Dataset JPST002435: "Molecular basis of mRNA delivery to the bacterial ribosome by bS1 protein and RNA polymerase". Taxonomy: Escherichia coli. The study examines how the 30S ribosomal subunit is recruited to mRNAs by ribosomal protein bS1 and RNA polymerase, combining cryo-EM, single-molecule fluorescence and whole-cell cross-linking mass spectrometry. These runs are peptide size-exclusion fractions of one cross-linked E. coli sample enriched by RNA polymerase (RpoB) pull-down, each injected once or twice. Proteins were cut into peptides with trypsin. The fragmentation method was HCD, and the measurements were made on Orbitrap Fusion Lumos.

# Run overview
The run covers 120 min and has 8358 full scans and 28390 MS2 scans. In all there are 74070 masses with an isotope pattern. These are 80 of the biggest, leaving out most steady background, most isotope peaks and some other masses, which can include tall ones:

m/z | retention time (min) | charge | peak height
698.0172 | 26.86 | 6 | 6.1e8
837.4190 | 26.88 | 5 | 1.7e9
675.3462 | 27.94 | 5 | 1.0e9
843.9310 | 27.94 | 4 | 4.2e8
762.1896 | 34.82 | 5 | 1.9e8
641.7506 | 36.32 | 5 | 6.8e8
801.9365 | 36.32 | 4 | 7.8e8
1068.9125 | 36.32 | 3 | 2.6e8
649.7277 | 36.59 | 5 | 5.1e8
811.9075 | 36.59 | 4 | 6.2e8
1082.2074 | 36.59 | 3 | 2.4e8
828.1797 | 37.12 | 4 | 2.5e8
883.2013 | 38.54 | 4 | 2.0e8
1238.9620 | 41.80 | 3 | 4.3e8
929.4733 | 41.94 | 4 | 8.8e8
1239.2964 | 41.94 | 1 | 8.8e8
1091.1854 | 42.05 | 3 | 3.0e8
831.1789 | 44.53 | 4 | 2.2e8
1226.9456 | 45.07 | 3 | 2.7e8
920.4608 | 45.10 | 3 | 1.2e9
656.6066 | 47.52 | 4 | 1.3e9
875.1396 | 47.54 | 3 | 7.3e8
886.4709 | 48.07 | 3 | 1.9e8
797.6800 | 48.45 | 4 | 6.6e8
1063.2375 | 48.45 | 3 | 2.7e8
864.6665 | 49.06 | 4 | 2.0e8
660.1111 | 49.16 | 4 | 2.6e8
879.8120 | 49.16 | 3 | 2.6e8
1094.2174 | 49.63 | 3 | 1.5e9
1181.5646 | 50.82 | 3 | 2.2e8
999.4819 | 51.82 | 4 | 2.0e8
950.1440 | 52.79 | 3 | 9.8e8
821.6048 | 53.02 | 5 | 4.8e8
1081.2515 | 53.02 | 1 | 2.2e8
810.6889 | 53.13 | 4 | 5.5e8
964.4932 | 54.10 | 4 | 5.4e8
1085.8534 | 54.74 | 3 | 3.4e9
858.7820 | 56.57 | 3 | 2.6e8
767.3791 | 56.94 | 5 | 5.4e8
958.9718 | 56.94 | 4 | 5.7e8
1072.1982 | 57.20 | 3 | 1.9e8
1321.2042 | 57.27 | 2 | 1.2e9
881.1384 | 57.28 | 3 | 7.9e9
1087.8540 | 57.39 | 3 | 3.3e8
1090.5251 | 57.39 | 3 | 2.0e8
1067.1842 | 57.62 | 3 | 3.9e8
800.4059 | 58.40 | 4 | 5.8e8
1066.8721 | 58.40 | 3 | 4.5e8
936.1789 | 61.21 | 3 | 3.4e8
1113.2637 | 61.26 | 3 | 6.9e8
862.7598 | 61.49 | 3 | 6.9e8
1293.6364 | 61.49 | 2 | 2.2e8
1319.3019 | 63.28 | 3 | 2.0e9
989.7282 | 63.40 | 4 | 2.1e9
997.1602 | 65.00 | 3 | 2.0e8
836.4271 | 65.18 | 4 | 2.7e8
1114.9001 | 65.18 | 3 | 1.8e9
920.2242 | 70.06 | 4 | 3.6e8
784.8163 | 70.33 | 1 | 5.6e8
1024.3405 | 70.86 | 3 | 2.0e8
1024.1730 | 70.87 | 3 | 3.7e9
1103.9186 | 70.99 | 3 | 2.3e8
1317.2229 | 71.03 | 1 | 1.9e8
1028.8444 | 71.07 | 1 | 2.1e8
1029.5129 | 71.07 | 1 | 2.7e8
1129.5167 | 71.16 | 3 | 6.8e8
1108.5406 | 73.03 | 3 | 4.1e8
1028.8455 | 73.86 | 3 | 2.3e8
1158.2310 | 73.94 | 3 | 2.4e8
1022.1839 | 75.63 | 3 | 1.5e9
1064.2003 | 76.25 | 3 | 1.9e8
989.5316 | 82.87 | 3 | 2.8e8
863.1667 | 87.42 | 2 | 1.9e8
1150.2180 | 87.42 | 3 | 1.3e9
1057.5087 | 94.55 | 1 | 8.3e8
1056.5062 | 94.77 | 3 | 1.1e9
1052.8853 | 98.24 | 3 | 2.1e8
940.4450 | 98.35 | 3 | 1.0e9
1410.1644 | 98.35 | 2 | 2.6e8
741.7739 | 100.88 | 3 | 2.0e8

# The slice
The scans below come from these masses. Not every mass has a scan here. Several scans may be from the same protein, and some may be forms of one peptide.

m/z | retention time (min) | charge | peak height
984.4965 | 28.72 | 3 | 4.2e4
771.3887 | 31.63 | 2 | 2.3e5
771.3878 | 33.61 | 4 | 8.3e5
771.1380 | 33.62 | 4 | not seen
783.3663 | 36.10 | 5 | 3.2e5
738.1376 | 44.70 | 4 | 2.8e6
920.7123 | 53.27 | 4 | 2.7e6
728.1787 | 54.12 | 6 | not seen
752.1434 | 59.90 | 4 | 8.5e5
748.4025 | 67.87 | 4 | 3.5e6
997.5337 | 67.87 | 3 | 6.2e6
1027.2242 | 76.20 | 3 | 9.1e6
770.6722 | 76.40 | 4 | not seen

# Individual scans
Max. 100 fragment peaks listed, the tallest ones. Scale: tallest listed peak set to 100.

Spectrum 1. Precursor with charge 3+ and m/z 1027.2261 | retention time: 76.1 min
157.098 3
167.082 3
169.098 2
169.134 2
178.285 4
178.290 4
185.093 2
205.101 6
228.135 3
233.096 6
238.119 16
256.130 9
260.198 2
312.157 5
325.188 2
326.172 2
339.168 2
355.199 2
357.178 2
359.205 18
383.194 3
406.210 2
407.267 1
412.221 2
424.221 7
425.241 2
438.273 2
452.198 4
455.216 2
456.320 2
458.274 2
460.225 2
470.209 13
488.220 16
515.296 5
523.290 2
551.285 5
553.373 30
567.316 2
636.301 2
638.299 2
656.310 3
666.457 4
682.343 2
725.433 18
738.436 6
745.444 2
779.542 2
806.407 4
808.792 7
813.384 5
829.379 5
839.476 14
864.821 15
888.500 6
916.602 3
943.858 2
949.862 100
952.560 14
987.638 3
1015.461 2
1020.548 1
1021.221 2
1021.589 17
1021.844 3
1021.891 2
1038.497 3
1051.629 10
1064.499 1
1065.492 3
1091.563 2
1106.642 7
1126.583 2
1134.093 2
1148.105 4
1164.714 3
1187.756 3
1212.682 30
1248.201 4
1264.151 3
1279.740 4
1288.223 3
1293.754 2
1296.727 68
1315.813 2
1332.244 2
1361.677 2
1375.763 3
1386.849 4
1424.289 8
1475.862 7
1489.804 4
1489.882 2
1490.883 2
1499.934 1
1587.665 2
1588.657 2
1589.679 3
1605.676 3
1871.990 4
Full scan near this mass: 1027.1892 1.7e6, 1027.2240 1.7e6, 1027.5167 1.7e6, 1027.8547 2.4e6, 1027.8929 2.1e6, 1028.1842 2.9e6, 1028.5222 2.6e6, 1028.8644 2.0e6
Peak annotations: 260.198 -> y2 +LK, 456.320 -> y4 +PV, 553.373 -> y5 +P, 666.457 -> y6 +L, 779.542 -> y7 +L, 916.602 -> y8 +H, 987.638 -> y9 +A, 1187.756 -> y11 +SL, 1315.813 -> y12 +Q, 1386.849 -> y13 +A, 1499.934 -> y14 +I, 1021.589 -> y19^2, 1106.642 -> y21^2 +GL, 1212.682 -> y23^2 +PD, 1248.201 -> y24^2 +A, 1296.727 -> y25^2 +P, 1332.244 -> y26^2 +A, 1375.763 -> y27^2 +S, 1424.289 -> y28^2 +P, 949.862 -> y28^3, 1489.804 -> y29^2 +M, 233.096 -> b2 +TM, 488.220 -> b5 +PSA, 656.310 -> b7 +PA, 1038.497 -> b11, 1264.151 -> b25^2, 1288.223 -> y25-17^2, 470.209 -> b5-18, 638.299 -> b7-18, 205.101 -> a2, 460.225 -> a5, 1021.221 -> parent-18^3, 238.119 -> int PSA-18, 256.130 -> int PSA, 355.199 -> int GLPS, 383.194 -> int PDGL, 407.267 -> int LPPV, 424.221 -> int PSAPA, 551.285 -> int PAPDGL
First choice: TMPSAPAPDGLPSETQIAQSLAHLLPPVLK
Est. probability: 0.99
Source protein: Acyl-CoA thioesterase 2 (tesB, P0AGG3)
Probably mixed in: INPIEDM[Oxidation]PYDENGTPVDIVLNPLGVPSR (3+, m/z 1027.52): 228.135 -> b2, 325.188 -> b3, 359.205 -> y3, 438.273 -> b4, 458.274 -> y4, 515.296 -> y5, 567.316 -> b5, 682.343 -> b6, 725.433 -> y7, 829.379 -> b7, 839.476 -> y8, 952.560 -> y9, 1051.629 -> y10, 1164.714 -> y11, 1279.740 -> y12, 1475.862 -> y14, 1605.676 -> b14

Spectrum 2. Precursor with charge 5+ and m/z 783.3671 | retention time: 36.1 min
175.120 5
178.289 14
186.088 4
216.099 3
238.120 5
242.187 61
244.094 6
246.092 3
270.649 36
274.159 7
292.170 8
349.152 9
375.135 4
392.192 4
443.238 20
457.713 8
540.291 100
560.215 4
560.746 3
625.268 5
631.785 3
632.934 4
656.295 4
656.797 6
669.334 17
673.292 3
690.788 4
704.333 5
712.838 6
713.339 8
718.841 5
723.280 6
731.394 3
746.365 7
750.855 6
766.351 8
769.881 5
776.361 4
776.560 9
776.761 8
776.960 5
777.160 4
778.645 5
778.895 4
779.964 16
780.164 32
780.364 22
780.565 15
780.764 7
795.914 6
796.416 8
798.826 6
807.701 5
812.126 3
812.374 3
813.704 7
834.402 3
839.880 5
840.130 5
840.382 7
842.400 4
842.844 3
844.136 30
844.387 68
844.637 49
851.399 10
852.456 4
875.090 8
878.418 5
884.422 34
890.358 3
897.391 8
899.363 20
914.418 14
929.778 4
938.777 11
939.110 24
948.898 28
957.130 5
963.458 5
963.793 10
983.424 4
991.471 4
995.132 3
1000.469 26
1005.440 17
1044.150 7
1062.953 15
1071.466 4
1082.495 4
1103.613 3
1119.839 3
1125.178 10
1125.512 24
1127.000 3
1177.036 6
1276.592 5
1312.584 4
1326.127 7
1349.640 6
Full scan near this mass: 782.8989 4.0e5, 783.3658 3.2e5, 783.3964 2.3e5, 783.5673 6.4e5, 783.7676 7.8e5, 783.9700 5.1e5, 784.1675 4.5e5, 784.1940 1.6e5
Peak annotations: 175.120 -> y1 +R, 443.238 -> y4 +PGN, 540.291 -> y5 +P, 270.649 -> y5^2, 669.334 -> y6 +E, 392.192 -> y7^2 +N, 914.418 -> y8 +M, 457.713 -> y8^2, 631.785 -> y11^2 +YGQ, 673.292 -> b6, 983.424 -> b8 +FY, 560.746 -> b9^2 +H, 625.268 -> b10^2 +E, 690.788 -> b11^2 +M, 798.826 -> b13^2 +TD, 899.363 -> b15^2 +SN, 948.898 -> b16^2 +V, 632.934 -> b16^3, 1005.440 -> b17^2 +I, 1062.953 -> b18^2 +D, 1127.000 -> b19^2 +K, 813.704 -> b21^3 +VS, 1276.592 -> b22^2 +L, 851.399 -> b22^3, 1326.127 -> b23^2 +V, 884.422 -> b23^3, 938.777 -> b24^3 +Y, 1000.469 -> b26^3 +GQ, 1044.150 -> b27^3 +M, 1125.178 -> b29^3 +NE, 766.351 -> y7-17, 897.391 -> y8-17, 890.358 -> b15-18^2, 779.964 -> parent-17^5, 186.088 -> int GQ, 216.099 -> int NE-28, 244.094 -> int NE, 246.092 -> int MN, 349.152 -> int YGQ, 375.135 -> int MNE, 780.164 -> parent-17^5 isotope, 780.364 -> parent-17^5 2nd isotope, 780.565 -> parent-17^5 3rd isotope, 939.110 -> b24^3 isotope, 1125.512 -> b29^3 isotope
First choice: TREGNDFYHEMTDSNVIDKVSLVYGQMNEPPGNR
Est. probability: 0.99
Source protein: ATP synthase subunit beta (atpD, P0ABB6)

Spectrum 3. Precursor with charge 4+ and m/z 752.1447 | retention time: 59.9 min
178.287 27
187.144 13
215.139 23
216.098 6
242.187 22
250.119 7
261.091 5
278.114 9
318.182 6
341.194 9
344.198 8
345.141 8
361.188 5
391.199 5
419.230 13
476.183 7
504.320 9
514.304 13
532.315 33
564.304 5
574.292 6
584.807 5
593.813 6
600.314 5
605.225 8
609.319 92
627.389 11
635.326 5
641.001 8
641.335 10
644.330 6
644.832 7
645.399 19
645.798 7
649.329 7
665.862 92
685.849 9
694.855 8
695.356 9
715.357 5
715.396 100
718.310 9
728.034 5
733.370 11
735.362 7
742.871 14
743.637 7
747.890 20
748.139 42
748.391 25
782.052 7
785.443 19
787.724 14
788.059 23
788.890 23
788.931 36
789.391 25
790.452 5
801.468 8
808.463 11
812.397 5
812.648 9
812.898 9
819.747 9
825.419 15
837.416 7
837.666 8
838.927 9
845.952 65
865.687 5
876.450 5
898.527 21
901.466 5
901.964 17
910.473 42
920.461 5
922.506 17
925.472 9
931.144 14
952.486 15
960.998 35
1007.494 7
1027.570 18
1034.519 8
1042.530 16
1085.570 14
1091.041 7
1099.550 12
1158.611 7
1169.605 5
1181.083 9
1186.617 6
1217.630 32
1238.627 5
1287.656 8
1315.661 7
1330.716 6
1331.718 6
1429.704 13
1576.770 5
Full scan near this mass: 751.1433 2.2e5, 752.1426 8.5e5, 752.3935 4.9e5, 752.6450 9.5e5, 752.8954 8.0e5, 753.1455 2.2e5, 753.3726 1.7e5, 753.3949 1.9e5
Peak annotations: 341.194 -> y3 +HGK, 920.461 -> y8, 1007.494 -> y9 +S, 1217.630 -> y11 +PL, 609.319 -> y11^2, 1330.716 -> y12 +L, 665.862 -> y12^2, 715.396 -> y13^2 +V, 788.931 -> y14^2 +F, 845.952 -> y15^2 +N, 564.304 -> y15^3, 910.473 -> y16^2 +E, 960.998 -> y17^2 +T, 641.001 -> y17^3, 1042.530 -> y18^2 +Y, 695.356 -> y18^3, 1099.550 -> y19^2 +N, 733.370 -> y19^3, 1181.083 -> y20^2 +Y, 787.724 -> y20^3, 825.419 -> y21^3 +L, 931.144 -> y24^3 +FGI, 215.139 -> b2 +LT, 419.230 -> b4 +FG, 532.315 -> b5 +I, 645.399 -> b6 +L, 808.463 -> b7 +Y, 922.506 -> b8 +N, 1085.570 -> b9 +Y, 1186.617 -> b10 +T, 1315.661 -> b11 +E, 1429.704 -> b12 +N, 1576.770 -> b13 +F, 1169.605 -> b20^2, 600.314 -> y11-18^2, 901.466 -> y16-18^2, 901.964 -> y16-17^2, 952.486 -> y17-17^2, 1091.041 -> y19-17^2, 344.198 -> b3-18, 514.304 -> b5-18, 627.389 -> b6-18, 790.452 -> b7-18, 187.144 -> a2, 504.320 -> a5, 747.890 -> parent-17^4, 250.119 -> int YN-28, 278.114 -> int YN, 318.182 -> int FGI, 345.141 -> int TEN, 361.188 -> int NFV, 391.199 -> int LYN, 641.335 -> y17^3 isotope, 748.139 -> parent-17^4 isotope, 748.391 -> parent-17^4 2nd isotope, 788.059 -> y20^3 isotope, 1331.718 -> y12 isotope
First choice: LTFGILYNYTENFVLPLSHDEVVHGK
Est. probability: 0.99
Source protein: 1,4-alpha-glucan branching enzyme GlgB (glgB, P07762)

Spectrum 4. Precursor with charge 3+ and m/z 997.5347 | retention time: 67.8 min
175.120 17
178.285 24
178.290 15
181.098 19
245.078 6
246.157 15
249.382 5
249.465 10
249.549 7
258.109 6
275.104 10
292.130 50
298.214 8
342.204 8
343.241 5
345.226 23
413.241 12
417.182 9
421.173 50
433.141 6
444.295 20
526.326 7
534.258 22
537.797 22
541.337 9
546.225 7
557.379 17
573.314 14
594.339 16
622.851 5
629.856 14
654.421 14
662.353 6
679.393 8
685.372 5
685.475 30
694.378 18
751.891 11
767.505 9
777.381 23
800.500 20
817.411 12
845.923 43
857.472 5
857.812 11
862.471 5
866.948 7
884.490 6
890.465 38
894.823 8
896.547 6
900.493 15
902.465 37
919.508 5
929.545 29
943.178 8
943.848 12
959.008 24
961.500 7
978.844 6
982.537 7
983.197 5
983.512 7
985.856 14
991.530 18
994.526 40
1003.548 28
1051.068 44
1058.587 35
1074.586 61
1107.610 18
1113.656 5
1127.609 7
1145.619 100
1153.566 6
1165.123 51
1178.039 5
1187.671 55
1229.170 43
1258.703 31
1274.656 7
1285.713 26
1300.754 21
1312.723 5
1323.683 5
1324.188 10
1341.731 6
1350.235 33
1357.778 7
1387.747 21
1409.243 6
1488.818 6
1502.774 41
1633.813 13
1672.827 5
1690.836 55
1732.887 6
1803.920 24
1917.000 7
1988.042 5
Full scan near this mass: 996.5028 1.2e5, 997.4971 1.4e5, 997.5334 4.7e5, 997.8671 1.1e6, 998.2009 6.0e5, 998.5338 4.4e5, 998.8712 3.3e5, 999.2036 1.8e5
Peak annotations: 175.120 -> y1 +R, 246.157 -> y2 +A, 345.226 -> y3 +V, 444.295 -> y4 +V, 557.379 -> y5 +L, 685.475 -> y6 +K, 343.241 -> y6^2, 800.500 -> y7 +D, 929.545 -> y8 +E, 1058.587 -> y9 +E, 1145.619 -> y10 +S, 573.314 -> y10^2, 1258.703 -> y11 +L, 629.856 -> y11^2, 1387.747 -> y12 +E, 694.378 -> y12^2, 1502.774 -> y13 +D, 751.891 -> y13^2, 1633.813 -> y14 +M, 817.411 -> y14^2, 1690.836 -> y15 +G, 845.923 -> y15^2, 1803.920 -> y16 +L, 902.465 -> y16^2, 1917.000 -> y17 +I, 959.008 -> y17^2, 1988.042 -> y18 +A, 994.526 -> y18^2, 1051.068 -> y19^2 +I, 1107.610 -> y20^2 +I, 1165.123 -> y21^2 +D, 1229.170 -> y22^2 +K, 1285.713 -> y23^2 +L, 857.472 -> y23^3, 1350.235 -> y24^2 +E, 900.493 -> y24^3, 943.178 -> y25^3 +Q, 292.130 -> b2 +YQ, 421.173 -> b3 +E, 534.258 -> b4 +L, 662.353 -> b5 +K, 777.381 -> b6 +D, 890.465 -> b7 +I, 1003.548 -> b8 +I, 1074.586 -> b9 +A, 537.797 -> b9^2, 1187.671 -> b10 +I, 594.339 -> b10^2, 1300.754 -> b11 +L, 1357.778 -> b12 +G, 679.393 -> b12^2, 1488.818 -> b13 +M, 1732.887 -> b15 +DE, 866.948 -> b15^2, 1153.566 -> b20^2, 1323.683 -> b23^2 +KLV, 1127.609 -> y10-18, 685.372 -> y12-18^2, 1672.827 -> y15-18, 1341.731 -> y24-17^2, 275.104 -> b2-17, 862.471 -> a7, 991.530 -> parent-18^3, 245.078 -> int DE, 258.109 -> int QE, 298.214 -> int IIA, 342.204 -> int DII, 413.241 -> int DIIA, 417.182 -> int LGMD, 433.141 -> int GMDE, 857.812 -> y23^3 isotope, 1324.188 -> b23^2 isotope
First choice: YQELKDIIAILGMDELSEEDKLVVAR
Est. probability: 0.99
Source protein: ATP synthase subunit beta (atpD, P0ABB6)

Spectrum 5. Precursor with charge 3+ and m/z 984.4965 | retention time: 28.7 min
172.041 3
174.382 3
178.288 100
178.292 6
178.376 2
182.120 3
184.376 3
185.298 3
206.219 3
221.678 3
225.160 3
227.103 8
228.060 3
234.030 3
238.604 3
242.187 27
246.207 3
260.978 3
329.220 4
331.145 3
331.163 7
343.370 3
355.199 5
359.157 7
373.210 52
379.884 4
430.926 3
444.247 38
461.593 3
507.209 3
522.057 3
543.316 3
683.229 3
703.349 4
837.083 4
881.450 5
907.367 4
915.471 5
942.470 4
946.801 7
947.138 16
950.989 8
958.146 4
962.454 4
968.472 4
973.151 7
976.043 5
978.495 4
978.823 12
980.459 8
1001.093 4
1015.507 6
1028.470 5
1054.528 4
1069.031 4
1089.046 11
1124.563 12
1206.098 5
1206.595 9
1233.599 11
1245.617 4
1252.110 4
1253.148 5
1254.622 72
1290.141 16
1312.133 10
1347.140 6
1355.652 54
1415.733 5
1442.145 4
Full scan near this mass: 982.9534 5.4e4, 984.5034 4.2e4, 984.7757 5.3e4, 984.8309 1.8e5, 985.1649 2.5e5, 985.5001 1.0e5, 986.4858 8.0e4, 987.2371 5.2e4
Peak annotations: 373.210 -> y3 +PEK, 543.316 -> y5 +GL, 703.349 -> y6 +C[Carbamidomethyl], 915.471 -> y16^2, 950.989 -> y17^2 +A, 1015.507 -> y18^2 +E, 1089.046 -> y19^2 +F, 1124.563 -> y20^2 +A, 1206.098 -> y21^2 +Y, 1254.622 -> y22^2 +P, 1312.133 -> y23^2 +D, 1355.652 -> y24^2 +S, 946.801 -> y25^3 +K, 242.187 -> b2 +LK, 329.220 -> b3 +S, 444.247 -> b4 +D, 968.472 -> b17^2, 1233.599 -> b22^2, 1290.141 -> b23^2 +L, 355.199 -> y3-18, 942.470 -> y17-17^2, 1245.617 -> y22-18^2, 1347.140 -> y24-17^2, 225.160 -> b2-17, 978.495 -> parent-18^3, 978.823 -> parent-17^3, 227.103 -> int PE, 331.145 -> int AQM, 331.163 -> int KSD, 947.138 -> y25^3 isotope, 1206.595 -> y21^2 isotope
First choice: LKSDPYAFEAQMRPETASLIC[Carbamidomethyl]GLPEK
Est. probability: 0.99
Source protein: 1,4-alpha-glucan branching enzyme GlgB (glgB, P07762)

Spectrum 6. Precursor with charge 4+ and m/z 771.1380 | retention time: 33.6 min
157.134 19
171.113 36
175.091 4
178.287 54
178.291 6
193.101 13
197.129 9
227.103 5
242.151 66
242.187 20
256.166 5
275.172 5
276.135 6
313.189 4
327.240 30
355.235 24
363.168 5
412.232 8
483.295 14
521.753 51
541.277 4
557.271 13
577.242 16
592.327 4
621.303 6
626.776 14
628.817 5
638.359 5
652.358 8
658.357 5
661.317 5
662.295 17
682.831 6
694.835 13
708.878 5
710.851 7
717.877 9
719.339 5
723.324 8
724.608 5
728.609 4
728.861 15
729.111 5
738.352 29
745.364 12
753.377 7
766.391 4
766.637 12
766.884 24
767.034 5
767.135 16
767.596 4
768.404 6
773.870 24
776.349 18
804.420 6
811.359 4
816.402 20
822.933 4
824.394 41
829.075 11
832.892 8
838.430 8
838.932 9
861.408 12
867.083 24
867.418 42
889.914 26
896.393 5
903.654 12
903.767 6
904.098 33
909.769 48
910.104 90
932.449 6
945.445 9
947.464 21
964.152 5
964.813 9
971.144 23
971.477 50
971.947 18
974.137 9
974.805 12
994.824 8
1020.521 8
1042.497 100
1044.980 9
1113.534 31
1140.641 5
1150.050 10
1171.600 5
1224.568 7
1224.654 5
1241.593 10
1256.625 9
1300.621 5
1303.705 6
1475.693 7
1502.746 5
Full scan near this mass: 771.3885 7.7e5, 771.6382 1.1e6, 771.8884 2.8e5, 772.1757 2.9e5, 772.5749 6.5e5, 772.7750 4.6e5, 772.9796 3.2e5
Peak annotations: 275.172 -> y2 +QK, 412.232 -> y3 +H, 541.277 -> y4 +E, 745.364 -> y6 +GF, 816.402 -> y7 +A, 945.445 -> y8 +E, 1042.497 -> y9 +P, 521.753 -> y9^2, 1113.534 -> y10 +A, 557.271 -> y10^2, 1241.593 -> y11 +Q, 621.303 -> y11^2, 694.835 -> y12^2 +F, 1475.693 -> y13 +S, 738.352 -> y13^2, 773.870 -> y14^2 +A, 824.394 -> y15^2 +T, 889.914 -> y16^2 +M, 1044.980 -> y18^2 +FY, 1150.050 -> y20^2 +PI, 767.034 -> y20^3, 867.083 -> y23^3 +N[Deamidated]GK, 909.769 -> y24^3 +Q, 947.464 -> y25^3 +I, 710.851 -> y25^4, 971.144 -> y26^3 +A, 728.609 -> y26^4, 994.824 -> y27^3 +A, 171.113 -> b2 +VA, 242.151 -> b3 +A, 355.235 -> b4 +I, 483.295 -> b5 +Q, 1140.641 -> b11, 1303.705 -> b12 +Y, 652.358 -> b12^2, 717.877 -> b13^2 +M, 768.404 -> b14^2 +T, 1020.521 -> b19^2, 1224.568 -> y11-17, 708.878 -> b13-18^2, 838.430 -> b16-18^2, 327.240 -> a4, 766.637 -> parent-18^4, 766.884 -> parent-17^4, 227.103 -> int PE, 256.166 -> int AAI, 276.135 -> int FQ, 313.189 -> int AIQ, 363.168 -> int SFQ, 767.135 -> parent-17^4 isotope, 838.932 -> b16-18^2 isotope, 867.418 -> y23^3 isotope, 910.104 -> y24^3 isotope, 971.477 -> y26^3 isotope
First choice: VAAIQN[Deamidated]GKPIFYMTASFQAPEAGFEHQK
Est. probability: 0.95
Source protein: Acyl-CoA thioesterase 2 (tesB, P0AGG3)

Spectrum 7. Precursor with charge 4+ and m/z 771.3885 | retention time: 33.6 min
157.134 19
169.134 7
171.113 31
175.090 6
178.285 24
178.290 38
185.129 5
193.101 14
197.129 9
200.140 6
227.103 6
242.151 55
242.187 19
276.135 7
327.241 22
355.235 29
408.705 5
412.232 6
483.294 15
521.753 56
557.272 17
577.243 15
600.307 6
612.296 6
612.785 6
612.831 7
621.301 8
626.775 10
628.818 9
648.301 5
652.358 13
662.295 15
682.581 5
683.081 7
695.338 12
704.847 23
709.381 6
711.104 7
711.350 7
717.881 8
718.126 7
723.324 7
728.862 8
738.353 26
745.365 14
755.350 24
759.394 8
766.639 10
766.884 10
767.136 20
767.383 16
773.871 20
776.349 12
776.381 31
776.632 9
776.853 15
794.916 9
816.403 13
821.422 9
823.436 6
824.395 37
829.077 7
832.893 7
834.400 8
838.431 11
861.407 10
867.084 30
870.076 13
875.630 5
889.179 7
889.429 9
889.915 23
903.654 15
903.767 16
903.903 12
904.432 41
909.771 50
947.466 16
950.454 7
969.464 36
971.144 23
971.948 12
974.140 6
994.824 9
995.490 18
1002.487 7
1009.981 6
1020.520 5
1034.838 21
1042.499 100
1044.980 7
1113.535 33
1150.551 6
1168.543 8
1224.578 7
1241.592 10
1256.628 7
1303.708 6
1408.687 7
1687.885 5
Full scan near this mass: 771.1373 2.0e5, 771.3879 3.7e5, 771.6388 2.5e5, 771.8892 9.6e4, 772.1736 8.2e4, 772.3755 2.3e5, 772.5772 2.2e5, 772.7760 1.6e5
Peak annotations: 412.232 -> y3 +HQK, 745.365 -> y6 +GFE, 816.403 -> y7 +A, 408.705 -> y7^2, 1042.499 -> y9 +PE, 521.753 -> y9^2, 1113.535 -> y10 +A, 557.272 -> y10^2, 1241.592 -> y11 +Q, 621.301 -> y11^2, 738.353 -> y13^2 +SF, 773.871 -> y14^2 +A, 824.395 -> y15^2 +T, 889.915 -> y16^2 +M, 1044.980 -> y18^2 +FY, 867.084 -> y23^3, 909.771 -> y24^3 +Q, 947.466 -> y25^3 +I, 971.144 -> y26^3 +A, 994.824 -> y27^3 +A, 171.113 -> b2 +VA, 242.151 -> b3 +A, 355.235 -> b4 +I, 483.294 -> b5 +Q, 1303.708 -> b12, 652.358 -> b12^2, 717.881 -> b13^2 +M, 1020.520 -> b19^2, 1224.578 -> y11-17, 612.296 -> y11-18^2, 612.785 -> y11-17^2, 759.394 -> b14-18^2, 794.916 -> b15-18^2, 838.431 -> b16-18^2, 327.241 -> a4, 766.639 -> parent-18^4, 766.884 -> parent-17^4, 157.134 -> int AI-28, 185.129 -> int AI, 227.103 -> int PE, 276.135 -> int FQ, 767.136 -> parent-17^4 isotope, 767.383 -> parent-17^4 2nd isotope
First choice: VAAIQN[Deamidated]GKPIFYMTASFQAPEAGFEHQK with an M+1 precursor
Est. probability: 0.90
Source protein: Acyl-CoA thioesterase 2 (tesB, P0AGG3)

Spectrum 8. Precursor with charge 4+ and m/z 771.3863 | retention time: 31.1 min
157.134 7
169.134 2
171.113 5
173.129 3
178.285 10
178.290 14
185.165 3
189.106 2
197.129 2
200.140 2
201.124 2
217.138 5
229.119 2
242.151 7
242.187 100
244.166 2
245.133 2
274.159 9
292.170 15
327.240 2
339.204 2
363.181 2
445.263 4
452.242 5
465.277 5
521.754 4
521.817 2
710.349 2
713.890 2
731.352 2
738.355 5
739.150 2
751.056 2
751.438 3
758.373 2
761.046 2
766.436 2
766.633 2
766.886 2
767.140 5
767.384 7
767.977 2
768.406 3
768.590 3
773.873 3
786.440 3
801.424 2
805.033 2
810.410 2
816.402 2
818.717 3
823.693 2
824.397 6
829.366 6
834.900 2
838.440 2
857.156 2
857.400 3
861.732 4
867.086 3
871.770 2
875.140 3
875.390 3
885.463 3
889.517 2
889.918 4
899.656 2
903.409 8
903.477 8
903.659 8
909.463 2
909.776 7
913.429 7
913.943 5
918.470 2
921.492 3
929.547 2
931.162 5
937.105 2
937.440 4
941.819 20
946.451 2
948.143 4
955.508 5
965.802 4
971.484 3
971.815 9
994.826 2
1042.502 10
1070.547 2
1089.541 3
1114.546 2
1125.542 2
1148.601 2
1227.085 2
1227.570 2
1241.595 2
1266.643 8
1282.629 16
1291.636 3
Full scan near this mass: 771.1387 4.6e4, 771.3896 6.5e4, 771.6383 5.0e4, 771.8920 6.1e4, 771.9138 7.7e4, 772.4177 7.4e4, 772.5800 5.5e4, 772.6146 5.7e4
Peak annotations: 816.402 -> y7, 1042.502 -> y9 +PE, 521.754 -> y9^2, 1241.595 -> y11 +QA, 738.355 -> y13^2 +SF, 773.873 -> y14^2 +A, 824.397 -> y15^2 +T, 889.918 -> y16^2 +M, 867.086 -> y23^3, 909.776 -> y24^3 +Q, 994.826 -> y27^3 +AAI, 171.113 -> b2 +VA, 242.151 -> b3 +A, 768.406 -> b14^2, 838.440 -> b16-18^2, 766.633 -> parent-18^4, 766.886 -> parent-17^4, 767.140 -> parent-17^4 isotope, 767.384 -> parent-17^4 2nd isotope
First choice: VAAIQN[Deamidated]GKPIFYMTASFQAPEAGFEHQK with an M+1 precursor
Est. probability: 0.85
Source protein: Acyl-CoA thioesterase 2 (tesB, P0AGG3)

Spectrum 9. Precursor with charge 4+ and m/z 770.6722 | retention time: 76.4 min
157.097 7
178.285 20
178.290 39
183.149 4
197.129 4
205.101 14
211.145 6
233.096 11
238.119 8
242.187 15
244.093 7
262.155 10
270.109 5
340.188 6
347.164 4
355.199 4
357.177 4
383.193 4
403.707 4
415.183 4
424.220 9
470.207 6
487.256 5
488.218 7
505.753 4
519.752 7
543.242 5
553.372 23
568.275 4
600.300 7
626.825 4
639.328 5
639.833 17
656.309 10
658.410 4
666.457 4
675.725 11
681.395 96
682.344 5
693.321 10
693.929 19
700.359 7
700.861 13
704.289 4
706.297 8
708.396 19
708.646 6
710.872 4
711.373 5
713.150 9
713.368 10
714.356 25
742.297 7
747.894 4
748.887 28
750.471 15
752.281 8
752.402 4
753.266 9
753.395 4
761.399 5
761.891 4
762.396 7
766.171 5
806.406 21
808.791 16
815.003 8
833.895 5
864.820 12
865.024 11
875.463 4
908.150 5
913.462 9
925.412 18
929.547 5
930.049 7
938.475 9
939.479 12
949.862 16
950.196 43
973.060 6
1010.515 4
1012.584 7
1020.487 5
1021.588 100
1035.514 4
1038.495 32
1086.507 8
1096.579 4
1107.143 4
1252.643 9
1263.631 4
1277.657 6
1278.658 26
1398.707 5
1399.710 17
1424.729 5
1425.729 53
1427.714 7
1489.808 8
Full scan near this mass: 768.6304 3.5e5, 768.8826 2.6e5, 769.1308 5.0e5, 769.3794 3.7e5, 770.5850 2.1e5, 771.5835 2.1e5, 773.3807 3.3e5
Same neutral mass as scan 1, at another charge and at about the same time. Shared peaks include scan 1's b5, b7, b11, y5, y6, y19^2, y28^3 and y29^2.
Peak annotations: 553.372 -> y5, 666.457 -> y6 +L, 658.410 -> y12^2, 693.929 -> y13^2 +A, 750.471 -> y14^2 +I, 865.024 -> y16^2 +TQ, 929.547 -> y17^2 +E, 973.060 -> y18^2 +S, 1021.588 -> y19^2 +P, 681.395 -> y19^3, 808.791 -> y23^3, 864.820 -> y25^3 +PA, 949.862 -> y28^3 +PSA, 1489.808 -> y29^2 +M, 233.096 -> b2 +TM, 488.218 -> b5 +PSA, 656.309 -> b7 +PA, 925.412 -> b10 +PDG, 1038.495 -> b11 +L, 242.187 -> y2-18, 1012.584 -> y19-18^2, 470.207 -> b5-18, 1020.487 -> b11-18, 205.101 -> a2, 766.171 -> parent-18^4, 270.109 -> int PDG, 355.199 -> int GLPS, 383.193 -> int PDGL, 415.183 -> int PSET, 424.220 -> int PSAPA, 543.242 -> int PSETQ, 930.049 -> y17^2 isotope, 950.196 -> y28^3 isotope
First choice: TMPSAPAPDGLPSETQIAQSLAHLLPPVLK
Est. probability: 0.90
Source protein: Acyl-CoA thioesterase 2 (tesB, P0AGG3)

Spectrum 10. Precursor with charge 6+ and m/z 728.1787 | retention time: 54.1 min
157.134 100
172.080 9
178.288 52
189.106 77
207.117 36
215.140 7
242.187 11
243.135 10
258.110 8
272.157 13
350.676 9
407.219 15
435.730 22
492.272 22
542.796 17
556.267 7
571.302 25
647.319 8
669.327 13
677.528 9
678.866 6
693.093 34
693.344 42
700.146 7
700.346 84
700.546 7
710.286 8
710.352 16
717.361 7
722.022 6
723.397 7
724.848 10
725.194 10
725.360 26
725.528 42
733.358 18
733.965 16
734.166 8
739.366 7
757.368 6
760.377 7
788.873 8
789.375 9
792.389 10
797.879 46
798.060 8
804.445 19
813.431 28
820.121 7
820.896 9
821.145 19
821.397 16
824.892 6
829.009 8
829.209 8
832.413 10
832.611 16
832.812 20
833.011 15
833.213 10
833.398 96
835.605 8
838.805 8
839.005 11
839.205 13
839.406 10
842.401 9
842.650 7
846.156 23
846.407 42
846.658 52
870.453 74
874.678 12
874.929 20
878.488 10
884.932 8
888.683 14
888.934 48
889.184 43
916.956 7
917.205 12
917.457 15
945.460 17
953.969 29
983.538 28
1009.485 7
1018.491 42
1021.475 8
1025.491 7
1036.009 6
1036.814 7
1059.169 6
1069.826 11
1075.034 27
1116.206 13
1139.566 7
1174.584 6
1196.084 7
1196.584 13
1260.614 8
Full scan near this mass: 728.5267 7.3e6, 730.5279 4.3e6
Peak annotations: none made
First choice: not identified

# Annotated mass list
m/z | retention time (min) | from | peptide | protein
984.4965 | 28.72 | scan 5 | LKSDPYAFEAQMRPETASLIC[Carbamidomethyl]GLPEK | glgB
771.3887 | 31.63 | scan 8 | VAAIQN[Deamidated]GKPIFYMTASFQAPEAGFEHQK with an M+1 precursor | tesB
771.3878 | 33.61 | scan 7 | VAAIQN[Deamidated]GKPIFYMTASFQAPEAGFEHQK with an M+1 precursor | tesB
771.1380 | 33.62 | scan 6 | VAAIQN[Deamidated]GKPIFYMTASFQAPEAGFEHQK | tesB
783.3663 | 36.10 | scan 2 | TREGNDFYHEMTDSNVIDKVSLVYGQMNEPPGNR | atpD
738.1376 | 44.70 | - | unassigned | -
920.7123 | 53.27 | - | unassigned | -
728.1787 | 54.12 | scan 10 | unassigned | -
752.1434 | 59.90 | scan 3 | LTFGILYNYTENFVLPLSHDEVVHGK | glgB
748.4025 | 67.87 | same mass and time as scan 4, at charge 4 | YQELKDIIAILGMDELSEEDKLVVAR | atpD
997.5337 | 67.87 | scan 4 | YQELKDIIAILGMDELSEEDKLVVAR | atpD
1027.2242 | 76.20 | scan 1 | TMPSAPAPDGLPSETQIAQSLAHLLPPVLK | tesB
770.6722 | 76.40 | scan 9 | TMPSAPAPDGLPSETQIAQSLAHLLPPVLK | tesB

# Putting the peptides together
- Scans 1, 6, 7, 8 and 9: 2 peptides of Acyl-CoA thioesterase 2 (tesB, P0AGG3). These scans cover residues 92-149 of its 286 residues.
- Scans 2 and 4: 2 peptides of ATP synthase subunit beta (atpD, P0ABB6). These scans cover residues 184-217 and 368-393 of its 460 residues.
- Scans 3 and 5: 2 peptides of 1,4-alpha-glucan branching enzyme GlgB (glgB, P07762). These scans cover residues 201-226 and 507-532 of its 728 residues.